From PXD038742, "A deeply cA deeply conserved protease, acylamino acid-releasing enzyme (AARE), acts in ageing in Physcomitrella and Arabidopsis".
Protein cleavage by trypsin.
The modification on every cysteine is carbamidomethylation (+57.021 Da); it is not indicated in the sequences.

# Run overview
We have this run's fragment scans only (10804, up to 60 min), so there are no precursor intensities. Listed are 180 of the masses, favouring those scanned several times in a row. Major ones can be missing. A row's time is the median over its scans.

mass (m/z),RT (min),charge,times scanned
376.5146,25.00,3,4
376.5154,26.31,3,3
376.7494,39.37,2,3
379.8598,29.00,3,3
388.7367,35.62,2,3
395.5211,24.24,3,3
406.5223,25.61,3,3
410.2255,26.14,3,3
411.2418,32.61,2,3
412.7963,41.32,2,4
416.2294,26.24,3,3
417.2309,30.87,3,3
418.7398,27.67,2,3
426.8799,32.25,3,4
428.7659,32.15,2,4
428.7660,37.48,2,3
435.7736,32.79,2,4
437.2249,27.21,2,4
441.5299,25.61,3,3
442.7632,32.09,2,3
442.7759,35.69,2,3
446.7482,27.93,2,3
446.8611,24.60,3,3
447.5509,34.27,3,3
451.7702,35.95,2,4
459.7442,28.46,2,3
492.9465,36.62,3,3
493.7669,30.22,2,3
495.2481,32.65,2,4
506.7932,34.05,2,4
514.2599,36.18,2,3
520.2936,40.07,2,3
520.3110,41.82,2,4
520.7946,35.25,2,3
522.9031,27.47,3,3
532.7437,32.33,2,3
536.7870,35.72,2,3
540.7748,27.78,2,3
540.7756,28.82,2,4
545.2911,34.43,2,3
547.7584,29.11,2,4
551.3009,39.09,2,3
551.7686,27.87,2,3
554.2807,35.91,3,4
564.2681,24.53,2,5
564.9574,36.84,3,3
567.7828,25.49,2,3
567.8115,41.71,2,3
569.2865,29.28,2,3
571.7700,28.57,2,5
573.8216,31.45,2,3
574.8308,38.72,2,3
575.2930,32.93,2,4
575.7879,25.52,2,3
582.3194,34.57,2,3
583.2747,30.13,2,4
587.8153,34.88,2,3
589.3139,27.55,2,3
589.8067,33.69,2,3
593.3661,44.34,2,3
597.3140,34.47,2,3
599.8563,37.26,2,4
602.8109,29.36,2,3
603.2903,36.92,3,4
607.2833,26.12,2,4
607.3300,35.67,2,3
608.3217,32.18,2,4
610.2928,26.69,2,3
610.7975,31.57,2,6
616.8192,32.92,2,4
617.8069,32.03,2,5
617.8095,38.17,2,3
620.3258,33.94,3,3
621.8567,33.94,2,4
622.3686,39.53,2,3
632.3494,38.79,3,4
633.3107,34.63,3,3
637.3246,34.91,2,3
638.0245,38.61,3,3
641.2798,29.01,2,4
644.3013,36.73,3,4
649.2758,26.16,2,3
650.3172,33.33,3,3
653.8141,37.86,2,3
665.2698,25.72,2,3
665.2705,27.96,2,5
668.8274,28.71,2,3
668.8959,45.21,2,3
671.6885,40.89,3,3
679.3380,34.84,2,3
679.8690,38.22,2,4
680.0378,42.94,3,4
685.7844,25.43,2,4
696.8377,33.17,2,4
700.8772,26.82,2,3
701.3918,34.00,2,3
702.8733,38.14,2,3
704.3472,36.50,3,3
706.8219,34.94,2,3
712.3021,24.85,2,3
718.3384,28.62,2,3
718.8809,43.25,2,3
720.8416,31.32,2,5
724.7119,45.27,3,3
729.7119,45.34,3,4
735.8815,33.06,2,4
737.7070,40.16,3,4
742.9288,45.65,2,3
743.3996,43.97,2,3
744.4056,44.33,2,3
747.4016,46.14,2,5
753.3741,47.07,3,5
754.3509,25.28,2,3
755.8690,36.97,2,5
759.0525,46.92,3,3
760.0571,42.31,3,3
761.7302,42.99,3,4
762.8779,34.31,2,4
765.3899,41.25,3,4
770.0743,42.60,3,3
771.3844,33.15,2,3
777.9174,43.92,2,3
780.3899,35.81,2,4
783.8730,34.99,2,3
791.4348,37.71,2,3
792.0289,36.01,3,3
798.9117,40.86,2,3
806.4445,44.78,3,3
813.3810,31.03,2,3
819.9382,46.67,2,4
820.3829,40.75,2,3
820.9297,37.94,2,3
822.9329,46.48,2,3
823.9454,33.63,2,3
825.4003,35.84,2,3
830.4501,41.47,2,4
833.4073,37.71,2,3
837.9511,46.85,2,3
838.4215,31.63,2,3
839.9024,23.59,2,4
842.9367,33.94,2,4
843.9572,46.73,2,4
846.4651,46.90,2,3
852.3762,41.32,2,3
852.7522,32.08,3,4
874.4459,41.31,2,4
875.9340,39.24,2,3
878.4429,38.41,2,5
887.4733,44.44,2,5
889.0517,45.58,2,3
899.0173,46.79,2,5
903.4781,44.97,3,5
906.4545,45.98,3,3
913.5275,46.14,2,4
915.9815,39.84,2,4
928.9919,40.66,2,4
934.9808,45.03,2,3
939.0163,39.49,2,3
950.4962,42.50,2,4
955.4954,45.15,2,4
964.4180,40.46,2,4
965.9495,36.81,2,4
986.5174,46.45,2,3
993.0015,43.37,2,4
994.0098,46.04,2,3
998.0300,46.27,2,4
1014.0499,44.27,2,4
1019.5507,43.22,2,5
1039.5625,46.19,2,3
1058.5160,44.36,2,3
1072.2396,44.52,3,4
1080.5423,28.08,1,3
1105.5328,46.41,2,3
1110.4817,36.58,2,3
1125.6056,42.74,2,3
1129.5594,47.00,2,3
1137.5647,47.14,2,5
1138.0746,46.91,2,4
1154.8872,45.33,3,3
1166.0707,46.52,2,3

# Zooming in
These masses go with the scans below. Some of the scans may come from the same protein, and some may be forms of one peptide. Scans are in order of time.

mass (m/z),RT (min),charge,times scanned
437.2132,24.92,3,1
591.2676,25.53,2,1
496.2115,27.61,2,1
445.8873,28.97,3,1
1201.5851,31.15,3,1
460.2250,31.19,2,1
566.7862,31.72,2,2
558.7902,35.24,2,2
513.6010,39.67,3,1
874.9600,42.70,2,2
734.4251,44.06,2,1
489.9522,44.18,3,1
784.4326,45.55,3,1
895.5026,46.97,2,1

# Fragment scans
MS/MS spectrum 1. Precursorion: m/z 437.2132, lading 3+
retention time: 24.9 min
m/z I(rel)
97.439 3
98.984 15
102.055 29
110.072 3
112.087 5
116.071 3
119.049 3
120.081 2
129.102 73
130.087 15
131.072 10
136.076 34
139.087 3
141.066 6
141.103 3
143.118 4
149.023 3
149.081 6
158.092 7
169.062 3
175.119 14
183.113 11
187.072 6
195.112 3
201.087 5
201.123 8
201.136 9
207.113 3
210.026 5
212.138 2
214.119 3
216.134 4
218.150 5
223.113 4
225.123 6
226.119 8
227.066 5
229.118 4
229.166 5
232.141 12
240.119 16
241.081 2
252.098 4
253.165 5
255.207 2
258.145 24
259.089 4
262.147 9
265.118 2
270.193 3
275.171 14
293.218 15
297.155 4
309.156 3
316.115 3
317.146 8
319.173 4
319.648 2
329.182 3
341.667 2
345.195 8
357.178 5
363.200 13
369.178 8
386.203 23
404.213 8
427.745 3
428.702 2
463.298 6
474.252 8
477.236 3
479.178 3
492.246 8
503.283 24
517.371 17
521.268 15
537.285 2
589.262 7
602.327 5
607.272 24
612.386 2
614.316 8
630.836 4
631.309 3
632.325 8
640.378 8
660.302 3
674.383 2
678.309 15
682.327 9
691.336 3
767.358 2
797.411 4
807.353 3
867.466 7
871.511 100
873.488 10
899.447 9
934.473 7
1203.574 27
Assignment: KAYEDAEVEQK [very strong]
From: Large ribosomal subunit protein eL14 domain-containing protein (LOC112277028, A0A7I4CKJ0, Physcomitrium patens)
Assigned peaks:
mz,ion
129.102,y1-H2O
136.076,immonium Y
102.055,immonium E
607.272,b5
258.145,y2-NH3
503.283,y4
386.203,y3-H2O
130.087,y1-NH3
678.309,b6
275.171,y2
363.200,b3
183.113,b2-NH3
345.195,b3-H2O
614.316,y5-H2O
492.246,b4
404.213,y3
632.325,y5
589.262,b5-H2O
357.178,internal-VEQ
316.115,internal-EDA
479.178,internal-AYED
660.302,b6-H2O
807.353,b7

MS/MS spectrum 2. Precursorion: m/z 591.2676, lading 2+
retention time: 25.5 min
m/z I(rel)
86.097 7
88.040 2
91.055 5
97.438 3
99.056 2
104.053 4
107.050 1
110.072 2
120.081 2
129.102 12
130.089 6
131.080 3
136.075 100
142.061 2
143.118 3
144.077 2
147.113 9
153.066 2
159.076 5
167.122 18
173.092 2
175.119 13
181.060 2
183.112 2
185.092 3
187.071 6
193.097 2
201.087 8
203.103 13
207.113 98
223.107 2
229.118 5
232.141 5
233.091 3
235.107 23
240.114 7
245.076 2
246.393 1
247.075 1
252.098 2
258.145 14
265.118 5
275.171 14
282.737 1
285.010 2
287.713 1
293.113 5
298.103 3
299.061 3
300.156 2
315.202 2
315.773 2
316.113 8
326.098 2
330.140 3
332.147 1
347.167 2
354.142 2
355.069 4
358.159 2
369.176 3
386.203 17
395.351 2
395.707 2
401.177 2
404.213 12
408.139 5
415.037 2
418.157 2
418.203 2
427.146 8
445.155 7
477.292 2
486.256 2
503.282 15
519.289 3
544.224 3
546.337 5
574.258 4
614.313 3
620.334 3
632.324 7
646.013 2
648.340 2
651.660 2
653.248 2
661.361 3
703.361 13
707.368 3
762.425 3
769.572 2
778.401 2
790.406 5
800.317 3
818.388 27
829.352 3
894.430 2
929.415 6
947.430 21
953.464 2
Relative to scan 1, this peptide measures about 128.10 Da lighter. Recurring here: scan 1's y2, y3, y4 and y5. Moved by the same mass: scan 1's b3 to 235.107 (b2 here).
Assignment: AYEDAEVEQK [very strong]
From: Large ribosomal subunit protein eL14 domain-containing protein (LOC112277028, A0A7I4CKJ0, Physcomitrium patens)
Assigned peaks:
mz,ion
136.075,immonium Y
207.113,a2
818.388,y7
235.107,b2
947.430,y8
386.203,y3-H2O
503.282,y4
258.145,y2-NH3
275.171,y2
703.361,y6
129.102,y1-H2O
404.213,y3
147.113,y1
316.113,internal-EDA
201.087,internal-AE
445.155,internal-EDAE
632.324,y5
929.415,y8-H2O
187.071,internal-DA
265.118,internal-YE-CO
293.113,internal-YE
159.076,internal-DA-CO
229.118,internal-EV
408.139,internal-YED
298.103,internal-EDA-H2O
614.313,y5-H2O
245.076,internal-ED
486.256,y4-NH3
173.092,internal-AE-CO
300.156,internal-AEV
358.159,internal-EVE
88.040,immonium D

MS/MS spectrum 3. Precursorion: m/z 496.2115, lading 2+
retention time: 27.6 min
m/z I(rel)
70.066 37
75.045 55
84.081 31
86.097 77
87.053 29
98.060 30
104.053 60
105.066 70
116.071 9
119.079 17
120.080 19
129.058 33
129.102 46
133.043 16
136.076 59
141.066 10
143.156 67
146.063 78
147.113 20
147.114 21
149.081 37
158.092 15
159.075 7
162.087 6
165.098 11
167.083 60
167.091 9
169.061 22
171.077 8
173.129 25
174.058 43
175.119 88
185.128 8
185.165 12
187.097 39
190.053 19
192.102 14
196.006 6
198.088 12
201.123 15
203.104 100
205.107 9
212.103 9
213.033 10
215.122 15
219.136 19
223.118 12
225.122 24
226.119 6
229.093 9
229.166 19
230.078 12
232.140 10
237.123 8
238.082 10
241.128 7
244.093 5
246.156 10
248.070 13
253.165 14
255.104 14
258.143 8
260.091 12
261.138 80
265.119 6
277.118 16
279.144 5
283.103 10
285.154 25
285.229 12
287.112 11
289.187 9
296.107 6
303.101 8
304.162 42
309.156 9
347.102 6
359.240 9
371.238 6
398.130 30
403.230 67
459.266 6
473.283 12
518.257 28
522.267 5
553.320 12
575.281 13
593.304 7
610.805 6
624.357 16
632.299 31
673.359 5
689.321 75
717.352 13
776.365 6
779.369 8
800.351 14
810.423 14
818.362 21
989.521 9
Assignment: (ac)-MEGGGDVER [very strong]
From: RRM domain-containing protein (LOC112277883, A0A2K1IBU7, Physcomitrium patens)
Assigned peaks:
mz,ion
175.119,y1
146.063,a1
689.321,y7
403.230,y3
104.053,immonium M
174.058,b1
304.162,y2
632.299,y6
518.257,y4
818.362,y8
158.092,y1-NH3
800.351,y8-H2O
575.281,y5
230.078,internal-GGD
303.101,b2
244.093,internal-EGG

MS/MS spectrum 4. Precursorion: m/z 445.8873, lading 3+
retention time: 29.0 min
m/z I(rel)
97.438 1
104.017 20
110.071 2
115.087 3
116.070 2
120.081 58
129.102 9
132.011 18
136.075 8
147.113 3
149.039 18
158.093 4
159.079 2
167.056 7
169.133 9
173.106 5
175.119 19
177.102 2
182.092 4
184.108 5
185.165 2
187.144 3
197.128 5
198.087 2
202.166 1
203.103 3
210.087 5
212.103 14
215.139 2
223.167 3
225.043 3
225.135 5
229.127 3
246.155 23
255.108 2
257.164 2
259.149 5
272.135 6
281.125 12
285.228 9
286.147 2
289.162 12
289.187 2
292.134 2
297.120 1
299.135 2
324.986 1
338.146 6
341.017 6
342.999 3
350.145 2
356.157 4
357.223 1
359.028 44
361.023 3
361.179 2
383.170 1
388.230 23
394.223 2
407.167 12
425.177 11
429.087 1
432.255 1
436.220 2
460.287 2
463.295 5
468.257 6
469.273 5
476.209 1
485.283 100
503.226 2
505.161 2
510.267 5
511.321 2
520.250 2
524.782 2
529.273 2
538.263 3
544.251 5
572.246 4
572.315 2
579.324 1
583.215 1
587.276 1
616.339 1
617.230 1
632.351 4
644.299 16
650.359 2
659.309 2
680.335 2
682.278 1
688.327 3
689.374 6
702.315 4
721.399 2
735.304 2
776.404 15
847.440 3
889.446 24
Assignment: unidentified

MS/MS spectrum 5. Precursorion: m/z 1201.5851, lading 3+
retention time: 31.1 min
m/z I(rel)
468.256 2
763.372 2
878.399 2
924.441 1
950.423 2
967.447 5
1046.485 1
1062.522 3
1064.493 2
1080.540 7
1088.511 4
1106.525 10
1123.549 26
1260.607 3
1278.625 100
Assignment: unidentified

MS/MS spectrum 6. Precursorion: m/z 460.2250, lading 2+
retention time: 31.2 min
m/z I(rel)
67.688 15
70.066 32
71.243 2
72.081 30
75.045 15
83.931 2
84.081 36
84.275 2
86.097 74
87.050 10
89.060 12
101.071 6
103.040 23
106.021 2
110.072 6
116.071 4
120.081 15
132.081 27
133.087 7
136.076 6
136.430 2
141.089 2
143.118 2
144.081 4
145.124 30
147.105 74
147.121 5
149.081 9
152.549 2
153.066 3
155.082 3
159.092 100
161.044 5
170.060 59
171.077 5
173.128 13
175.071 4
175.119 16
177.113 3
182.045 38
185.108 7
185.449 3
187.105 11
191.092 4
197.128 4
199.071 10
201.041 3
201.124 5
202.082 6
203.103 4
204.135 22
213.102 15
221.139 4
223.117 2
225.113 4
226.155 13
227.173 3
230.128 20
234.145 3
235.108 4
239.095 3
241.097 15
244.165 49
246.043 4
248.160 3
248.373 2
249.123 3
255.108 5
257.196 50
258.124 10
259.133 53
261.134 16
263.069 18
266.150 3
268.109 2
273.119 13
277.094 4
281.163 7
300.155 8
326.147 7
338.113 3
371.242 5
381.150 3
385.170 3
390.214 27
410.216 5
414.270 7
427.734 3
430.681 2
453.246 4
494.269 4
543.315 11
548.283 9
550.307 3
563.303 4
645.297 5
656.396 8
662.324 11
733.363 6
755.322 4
Assignment: WANSAWGK [very strong]
From: Large ribosomal subunit protein eL14 domain-containing protein (LOC112277028, A0A7I4CKJ0, Physcomitrium patens)
Assigned peaks:
mz,ion
159.092,immonium W
84.081,immonium K-NH3
390.214,y3
204.135,y2
230.128,a2
662.324,y6
258.124,b2
548.283,y5
733.363,y7
645.297,y6-NH3
755.322,b7-H2O

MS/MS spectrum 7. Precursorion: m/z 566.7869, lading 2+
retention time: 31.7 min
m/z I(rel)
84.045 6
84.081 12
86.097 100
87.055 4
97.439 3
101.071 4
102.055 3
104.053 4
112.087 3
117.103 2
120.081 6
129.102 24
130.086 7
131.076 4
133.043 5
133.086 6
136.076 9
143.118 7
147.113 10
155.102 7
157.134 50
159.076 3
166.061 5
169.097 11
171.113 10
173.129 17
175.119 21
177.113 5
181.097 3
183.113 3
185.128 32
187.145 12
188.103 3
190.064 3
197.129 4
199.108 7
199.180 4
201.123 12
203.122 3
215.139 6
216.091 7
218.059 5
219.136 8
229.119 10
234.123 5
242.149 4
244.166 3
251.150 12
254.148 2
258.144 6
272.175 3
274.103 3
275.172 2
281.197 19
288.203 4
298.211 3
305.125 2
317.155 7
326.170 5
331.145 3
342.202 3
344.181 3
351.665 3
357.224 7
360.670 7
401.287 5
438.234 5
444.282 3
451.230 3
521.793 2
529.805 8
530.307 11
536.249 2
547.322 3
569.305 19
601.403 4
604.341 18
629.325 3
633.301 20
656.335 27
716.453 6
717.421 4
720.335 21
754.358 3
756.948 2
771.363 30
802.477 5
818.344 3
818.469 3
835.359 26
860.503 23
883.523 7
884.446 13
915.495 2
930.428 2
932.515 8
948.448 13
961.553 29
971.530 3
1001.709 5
Assignment: ALIDSPDM(ox)VR [very strong]
From: Large ribosomal subunit protein eL14 domain-containing protein (LOC112277028, A0A7I4CKJ0, Physcomitrium patens)
Assigned peaks:
mz,ion
86.097,immonium L/I
157.134,a2
185.128,b2
771.363,y7-CH4SO
656.335,y6-CH4SO
835.359,y7
720.335,y6
175.119,y1
633.301,y5
569.305,y5-CH4SO
884.446,y8-CH4SO
948.448,y8
317.155,y5++
360.670,y6++
357.224,y3-CH4SO
104.053,immonium M
112.087,immonium R-NH3
342.202,internal-LID
818.344,y7-NH3
351.665,y6-H2O++
298.211,b3
930.428,y8-H2O
536.249,y4

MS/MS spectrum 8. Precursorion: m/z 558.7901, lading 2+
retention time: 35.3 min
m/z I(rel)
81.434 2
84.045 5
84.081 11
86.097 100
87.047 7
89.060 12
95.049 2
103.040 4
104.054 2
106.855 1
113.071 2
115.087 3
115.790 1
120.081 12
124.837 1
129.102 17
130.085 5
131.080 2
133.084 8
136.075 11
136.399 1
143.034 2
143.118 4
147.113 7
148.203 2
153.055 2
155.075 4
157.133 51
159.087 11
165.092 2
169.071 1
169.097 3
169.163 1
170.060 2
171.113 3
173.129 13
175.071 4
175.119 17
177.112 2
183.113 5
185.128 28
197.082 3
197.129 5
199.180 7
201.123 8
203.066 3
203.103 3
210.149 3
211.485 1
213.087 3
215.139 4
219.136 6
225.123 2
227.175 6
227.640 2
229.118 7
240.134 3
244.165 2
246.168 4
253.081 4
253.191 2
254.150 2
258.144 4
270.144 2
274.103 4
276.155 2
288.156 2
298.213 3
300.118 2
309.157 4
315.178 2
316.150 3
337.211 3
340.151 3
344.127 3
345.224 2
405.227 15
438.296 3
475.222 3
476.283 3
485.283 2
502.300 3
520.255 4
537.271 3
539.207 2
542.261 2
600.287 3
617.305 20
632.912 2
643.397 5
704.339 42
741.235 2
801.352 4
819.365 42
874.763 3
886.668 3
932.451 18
Compared with scan 7, the neutral mass is about 15.99 Da lighter. The peaks in common include that scan's b2, b3 and y1. Moved by the same mass, divided by the ion's charge: that scan's y4 to 520.255, y5 to 617.305, y5++ to 309.157, y6 to 704.339, y7 to 819.365.
Assignment: ALIDSPDMVR [very strong]
From: Large ribosomal subunit protein eL14 domain-containing protein (LOC112277028, A0A7I4CKJ0, Physcomitrium patens)
Assigned peaks:
mz,ion
86.097,immonium L/I
157.133,a2
819.365,y7
704.339,y6
185.128,b2
617.305,y5
932.451,y8
175.119,y1
405.227,y3
201.123,internal-ID-CO
229.118,internal-ID
199.180,internal-LI-CO
227.175,internal-LI
309.157,y5++
520.255,y4
175.071,internal-DS-CO
801.352,y7-H2O
213.087,internal-PD
298.213,b3
344.127,internal-PDM
203.066,internal-DS
316.150,internal-IDS
104.054,immonium M
300.118,internal-DSP

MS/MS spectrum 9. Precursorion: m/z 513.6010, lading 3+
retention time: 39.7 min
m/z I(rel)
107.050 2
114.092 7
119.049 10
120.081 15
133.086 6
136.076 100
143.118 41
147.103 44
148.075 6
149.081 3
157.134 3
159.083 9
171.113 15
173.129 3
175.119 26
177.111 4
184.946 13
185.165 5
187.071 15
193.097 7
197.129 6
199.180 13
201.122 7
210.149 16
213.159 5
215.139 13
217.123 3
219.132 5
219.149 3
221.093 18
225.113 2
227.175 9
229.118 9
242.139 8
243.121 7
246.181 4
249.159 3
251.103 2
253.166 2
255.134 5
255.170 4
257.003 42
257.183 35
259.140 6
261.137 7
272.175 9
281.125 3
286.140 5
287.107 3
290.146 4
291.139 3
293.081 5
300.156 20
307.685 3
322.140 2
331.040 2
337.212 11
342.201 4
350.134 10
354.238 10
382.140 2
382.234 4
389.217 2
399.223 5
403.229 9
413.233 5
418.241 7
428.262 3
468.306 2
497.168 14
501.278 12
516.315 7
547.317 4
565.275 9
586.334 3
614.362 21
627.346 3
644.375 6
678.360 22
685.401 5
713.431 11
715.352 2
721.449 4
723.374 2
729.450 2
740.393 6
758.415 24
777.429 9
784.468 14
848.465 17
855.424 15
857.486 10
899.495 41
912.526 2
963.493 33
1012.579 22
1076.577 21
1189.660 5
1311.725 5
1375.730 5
Assignment: YGEIIDAVIM(ox)KDR [very strong]
From: RRM domain-containing protein (LOC112277883, A0A2K1IBU7, Physcomitrium patens)
Assigned peaks:
mz,ion
136.076,immonium Y
899.495,y8-CH4SO
963.493,y8
175.119,y1
678.360,y5
1012.579,y9-CH4SO
1076.577,y9
614.362,y5-CH4SO
300.156,internal-GEI
221.093,b2
848.465,y7
784.468,y7-CH4SO
501.278,y4-CH4SO
713.431,y6-CH4SO
350.134,b3
565.275,y4
777.429,y6
193.097,a2
418.241,y3
1311.725,y12-CH4SO
1375.730,y12
286.140,internal-DAV
1189.660,y10
399.223,internal-IDAV
290.146,y2
342.201,internal-IID
586.334,y10-H2O++
322.140,a3
389.217,y6++

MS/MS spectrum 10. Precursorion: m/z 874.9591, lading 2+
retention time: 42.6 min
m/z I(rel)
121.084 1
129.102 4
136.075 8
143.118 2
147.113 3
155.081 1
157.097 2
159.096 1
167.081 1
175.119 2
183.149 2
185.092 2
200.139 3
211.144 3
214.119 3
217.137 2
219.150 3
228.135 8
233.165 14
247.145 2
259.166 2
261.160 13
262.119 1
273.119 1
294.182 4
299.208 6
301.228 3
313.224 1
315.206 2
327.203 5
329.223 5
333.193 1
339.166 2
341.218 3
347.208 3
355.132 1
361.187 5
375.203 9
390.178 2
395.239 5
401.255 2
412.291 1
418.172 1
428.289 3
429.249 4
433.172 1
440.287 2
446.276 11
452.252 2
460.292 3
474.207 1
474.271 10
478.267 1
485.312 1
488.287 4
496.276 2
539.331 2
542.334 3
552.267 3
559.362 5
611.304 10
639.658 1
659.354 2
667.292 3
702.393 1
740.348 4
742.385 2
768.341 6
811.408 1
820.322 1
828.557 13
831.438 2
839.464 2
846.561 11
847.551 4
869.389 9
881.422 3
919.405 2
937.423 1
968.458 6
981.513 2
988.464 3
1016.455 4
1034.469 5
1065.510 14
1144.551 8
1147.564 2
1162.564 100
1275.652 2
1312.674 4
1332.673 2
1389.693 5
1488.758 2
Assignment: IFVGGIPPSITDEEFK [very strong]
From: RRM domain-containing protein (LOC112277883, A0A2K1IBU7, Physcomitrium patens)
Assigned peaks:
mz,ion
1162.564,y10
1065.510,y9
233.165,a2
261.160,b2
446.276,a5
474.271,b5
611.304,internal-PPSITD
1144.551,y10-H2O
228.135,internal-GGI
768.341,y6
968.458,y8
1389.693,y13
327.203,internal-VGGI
361.187,internal-FVGG
129.102,y1-H2O
294.182,y2
214.119,internal-VGG
552.267,y4
881.422,y7
219.150,internal-FV-CO
211.144,internal-IP
667.292,y5
147.113,y1
183.149,internal-IP-CO
157.097,internal-VG
185.092,internal-PS
496.276,internal-PPSIT
247.145,internal-FV
1332.673,y12
1488.758,y14
1275.652,y11
167.081,internal-PS-H2O

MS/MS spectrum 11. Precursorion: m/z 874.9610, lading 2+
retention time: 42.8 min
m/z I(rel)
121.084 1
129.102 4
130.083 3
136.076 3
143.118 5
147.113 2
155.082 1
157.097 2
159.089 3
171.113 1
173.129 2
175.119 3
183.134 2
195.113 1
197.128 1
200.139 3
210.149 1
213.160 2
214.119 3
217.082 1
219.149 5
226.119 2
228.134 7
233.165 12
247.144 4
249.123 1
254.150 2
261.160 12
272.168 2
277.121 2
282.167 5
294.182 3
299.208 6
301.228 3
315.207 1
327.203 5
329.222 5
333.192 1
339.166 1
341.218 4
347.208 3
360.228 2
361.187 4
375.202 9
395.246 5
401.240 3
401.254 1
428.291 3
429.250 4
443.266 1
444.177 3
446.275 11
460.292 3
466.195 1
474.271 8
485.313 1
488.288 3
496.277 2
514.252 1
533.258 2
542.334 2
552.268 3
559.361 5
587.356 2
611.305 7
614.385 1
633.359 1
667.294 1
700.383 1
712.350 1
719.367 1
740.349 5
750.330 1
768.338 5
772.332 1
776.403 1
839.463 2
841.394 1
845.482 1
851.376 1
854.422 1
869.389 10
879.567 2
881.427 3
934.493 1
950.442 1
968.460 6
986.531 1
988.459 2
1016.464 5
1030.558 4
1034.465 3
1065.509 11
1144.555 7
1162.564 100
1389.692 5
The same precursor as scan 10 and at about the same time. Recurring here: that scan's y4, y5, y6, y7, y8, y9, y10 and y13.
Assignment: IFVGGIPPSITDEEFK [very strong]
From: RRM domain-containing protein (LOC112277883, A0A2K1IBU7, Physcomitrium patens)
Assigned peaks:
mz,ion
1162.564,y10
261.160,b2
233.165,a2
1065.509,y9
446.275,a5
474.271,b5
611.305,internal-PPSITD
1144.555,y10-H2O
228.134,internal-GGI
968.460,y8
143.118,internal-GI-CO
219.149,internal-FV-CO
559.361,a6
327.203,internal-VGGI
768.338,y6
1389.692,y13
129.102,y1-H2O
361.187,internal-FVGG
247.144,internal-FV
294.182,y2
552.268,y4
214.119,internal-VGG
881.427,y7
147.113,y1
533.258,y9++
587.356,b6
360.228,b3
157.097,internal-VG
496.277,internal-PPSIT
667.294,y5
950.442,y8-H2O
217.082,internal-TD
514.252,internal-PSITD
171.113,internal-GI
195.113,internal-PP
750.330,y6-H2O

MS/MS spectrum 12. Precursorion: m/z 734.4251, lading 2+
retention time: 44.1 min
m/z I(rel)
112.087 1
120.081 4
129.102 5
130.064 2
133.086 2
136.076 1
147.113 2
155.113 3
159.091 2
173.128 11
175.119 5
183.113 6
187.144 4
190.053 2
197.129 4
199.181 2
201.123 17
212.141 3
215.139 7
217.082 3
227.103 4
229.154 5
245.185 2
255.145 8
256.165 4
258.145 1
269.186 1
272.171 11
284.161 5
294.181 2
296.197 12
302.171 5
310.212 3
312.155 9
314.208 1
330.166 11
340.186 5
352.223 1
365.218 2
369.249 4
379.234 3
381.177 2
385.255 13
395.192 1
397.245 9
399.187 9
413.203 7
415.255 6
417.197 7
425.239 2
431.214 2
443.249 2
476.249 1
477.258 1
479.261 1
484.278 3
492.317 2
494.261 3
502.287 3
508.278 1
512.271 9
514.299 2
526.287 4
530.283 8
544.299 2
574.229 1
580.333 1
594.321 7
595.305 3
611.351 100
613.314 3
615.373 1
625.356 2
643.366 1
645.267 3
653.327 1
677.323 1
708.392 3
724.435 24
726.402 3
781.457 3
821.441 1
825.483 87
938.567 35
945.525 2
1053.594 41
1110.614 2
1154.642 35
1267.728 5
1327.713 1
Assignment: LSLTDITIPELPR [very strong]
From: Large ribosomal subunit protein eL14 domain-containing protein (LOC112277028, A0A7I4CKJ0, Physcomitrium patens)
Assigned peaks:
mz,ion
611.351,y5
825.483,y7
1053.594,y9
1154.642,y10
938.567,y8
724.435,y6
201.123,b2
385.255,y3
296.197,b3-H2O
330.166,internal-LTD
173.128,a2
272.171,y2
512.271,b5-H2O
312.155,internal-LTD-H2O
397.245,b4-H2O
255.145,y2-NH3
530.283,b5
215.139,internal-LT
594.321,y5-NH3
417.197,internal-SLTD
415.255,b4
183.113,b2-H2O
302.171,internal-SLT
284.161,internal-SLT-H2O
340.186,internal-IPE
1267.728,y11
175.119,y1
197.129,internal-LT-H2O
187.144,internal-LT-CO
227.103,internal-PE
726.402,b7-H2O
217.082,internal-TD
502.287,a5
443.249,internal-LTDI
431.214,internal-TDIT
514.299,y4
625.356,b6-H2O
643.366,b6
314.208,b3
112.087,immonium R-NH3
615.373,a6

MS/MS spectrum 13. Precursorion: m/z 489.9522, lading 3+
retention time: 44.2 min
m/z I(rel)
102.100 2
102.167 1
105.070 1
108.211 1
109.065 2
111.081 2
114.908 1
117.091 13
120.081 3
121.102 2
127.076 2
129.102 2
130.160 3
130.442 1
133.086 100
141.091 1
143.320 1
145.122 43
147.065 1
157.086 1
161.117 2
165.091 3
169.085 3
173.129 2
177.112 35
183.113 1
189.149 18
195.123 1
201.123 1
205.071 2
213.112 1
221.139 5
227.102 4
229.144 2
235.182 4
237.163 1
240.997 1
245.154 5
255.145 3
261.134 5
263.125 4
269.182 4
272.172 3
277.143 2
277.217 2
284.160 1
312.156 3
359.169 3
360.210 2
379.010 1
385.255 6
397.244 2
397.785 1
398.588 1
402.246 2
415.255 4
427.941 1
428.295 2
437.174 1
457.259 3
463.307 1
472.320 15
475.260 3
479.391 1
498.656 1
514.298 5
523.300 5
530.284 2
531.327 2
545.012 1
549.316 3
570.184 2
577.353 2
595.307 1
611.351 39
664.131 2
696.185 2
The same neutral mass as scan 12, at another charge and at about the same time. Recurring here: scan 12's b2, b4, b5, y2, y3, y4 and y5.
Assignment: LSLTDITIPELPR [very strong]
From: Large ribosomal subunit protein eL14 domain-containing protein (LOC112277028, A0A7I4CKJ0, Physcomitrium patens)
Assigned peaks:
mz,ion
611.351,y5
385.255,y3
514.298,y4
415.255,b4
255.145,y2-NH3
272.172,y2
173.129,a2
530.284,b5
397.244,b4-H2O
183.113,b2-H2O
201.123,b2

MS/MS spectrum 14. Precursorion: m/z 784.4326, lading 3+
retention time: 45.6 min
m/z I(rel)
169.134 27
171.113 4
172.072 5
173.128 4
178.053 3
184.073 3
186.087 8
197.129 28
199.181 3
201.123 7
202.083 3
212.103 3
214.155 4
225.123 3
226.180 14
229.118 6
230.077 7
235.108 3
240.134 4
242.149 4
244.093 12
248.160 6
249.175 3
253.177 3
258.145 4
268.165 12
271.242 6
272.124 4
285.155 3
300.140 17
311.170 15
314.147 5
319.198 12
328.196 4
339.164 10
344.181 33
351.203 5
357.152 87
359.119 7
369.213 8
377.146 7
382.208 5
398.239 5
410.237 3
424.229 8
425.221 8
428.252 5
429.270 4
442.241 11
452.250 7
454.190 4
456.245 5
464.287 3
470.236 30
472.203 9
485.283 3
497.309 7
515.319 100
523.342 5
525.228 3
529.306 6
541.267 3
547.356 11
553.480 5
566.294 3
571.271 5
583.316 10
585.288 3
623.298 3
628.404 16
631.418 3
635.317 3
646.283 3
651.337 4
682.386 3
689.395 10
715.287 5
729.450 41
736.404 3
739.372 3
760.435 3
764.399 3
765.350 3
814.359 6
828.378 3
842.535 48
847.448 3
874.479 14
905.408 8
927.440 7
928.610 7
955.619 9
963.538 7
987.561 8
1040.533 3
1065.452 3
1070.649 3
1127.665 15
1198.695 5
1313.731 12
Assignment: none found

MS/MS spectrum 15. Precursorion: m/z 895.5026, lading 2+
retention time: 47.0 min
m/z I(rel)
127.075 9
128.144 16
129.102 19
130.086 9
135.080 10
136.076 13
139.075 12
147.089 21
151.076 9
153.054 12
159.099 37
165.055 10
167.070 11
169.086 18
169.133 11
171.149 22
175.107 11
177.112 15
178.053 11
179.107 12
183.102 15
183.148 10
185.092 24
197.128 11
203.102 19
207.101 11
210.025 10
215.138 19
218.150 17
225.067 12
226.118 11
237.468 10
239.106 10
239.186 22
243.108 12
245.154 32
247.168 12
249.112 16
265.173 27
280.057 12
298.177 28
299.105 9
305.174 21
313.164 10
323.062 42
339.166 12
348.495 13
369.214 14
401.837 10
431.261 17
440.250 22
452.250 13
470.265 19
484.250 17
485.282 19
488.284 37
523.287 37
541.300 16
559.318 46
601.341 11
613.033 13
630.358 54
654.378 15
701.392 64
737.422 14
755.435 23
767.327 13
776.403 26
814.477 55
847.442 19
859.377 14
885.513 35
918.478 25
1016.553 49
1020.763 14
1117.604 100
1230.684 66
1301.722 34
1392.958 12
Assignment: unassigned

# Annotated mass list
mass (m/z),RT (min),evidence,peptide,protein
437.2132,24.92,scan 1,KAYEDAEVEQK,Large ribosomal subunit protein eL14 domain-containing protein (A0A7I4CKJ0)
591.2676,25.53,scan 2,AYEDAEVEQK,Large ribosomal subunit protein eL14 domain-containing protein (A0A7I4CKJ0)
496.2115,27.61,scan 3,(ac)-MEGGGDVER,RRM domain-containing protein (A0A2K1IBU7)
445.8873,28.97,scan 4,unknown,-
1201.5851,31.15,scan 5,unknown,-
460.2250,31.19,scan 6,WANSAWGK,Large ribosomal subunit protein eL14 domain-containing protein (A0A7I4CKJ0)
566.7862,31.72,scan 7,ALIDSPDM(ox)VR,Large ribosomal subunit protein eL14 domain-containing protein (A0A7I4CKJ0)
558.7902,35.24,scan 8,ALIDSPDMVR,Large ribosomal subunit protein eL14 domain-containing protein (A0A7I4CKJ0)
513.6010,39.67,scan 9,YGEIIDAVIM(ox)KDR,RRM domain-containing protein (A0A2K1IBU7)
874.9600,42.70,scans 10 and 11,IFVGGIPPSITDEEFK,RRM domain-containing protein (A0A2K1IBU7)
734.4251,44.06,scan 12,LSLTDITIPELPR,Large ribosomal subunit protein eL14 domain-containing protein (A0A7I4CKJ0)
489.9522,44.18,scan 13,LSLTDITIPELPR,Large ribosomal subunit protein eL14 domain-containing protein (A0A7I4CKJ0)
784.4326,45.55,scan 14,unknown,-
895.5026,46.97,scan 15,unknown,-

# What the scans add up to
- Scans 1, 2, 6, 7, 8, 12 and 13: 5 peptides of Large ribosomal subunit protein eL14 domain-containing protein (LOC112277028, A0A7I4CKJ0, Physcomitrium patens). These scans cover residues 36-45, 53-65 and 74-92 of its 167 residues.
- Scans 3, 9, 10 and 11: 3 peptides of RRM domain-containing protein (LOC112277883, A0A2K1IBU7, Physcomitrium patens). These scans cover residues 1-9, 109-121 and 177-192 of its 432 residues.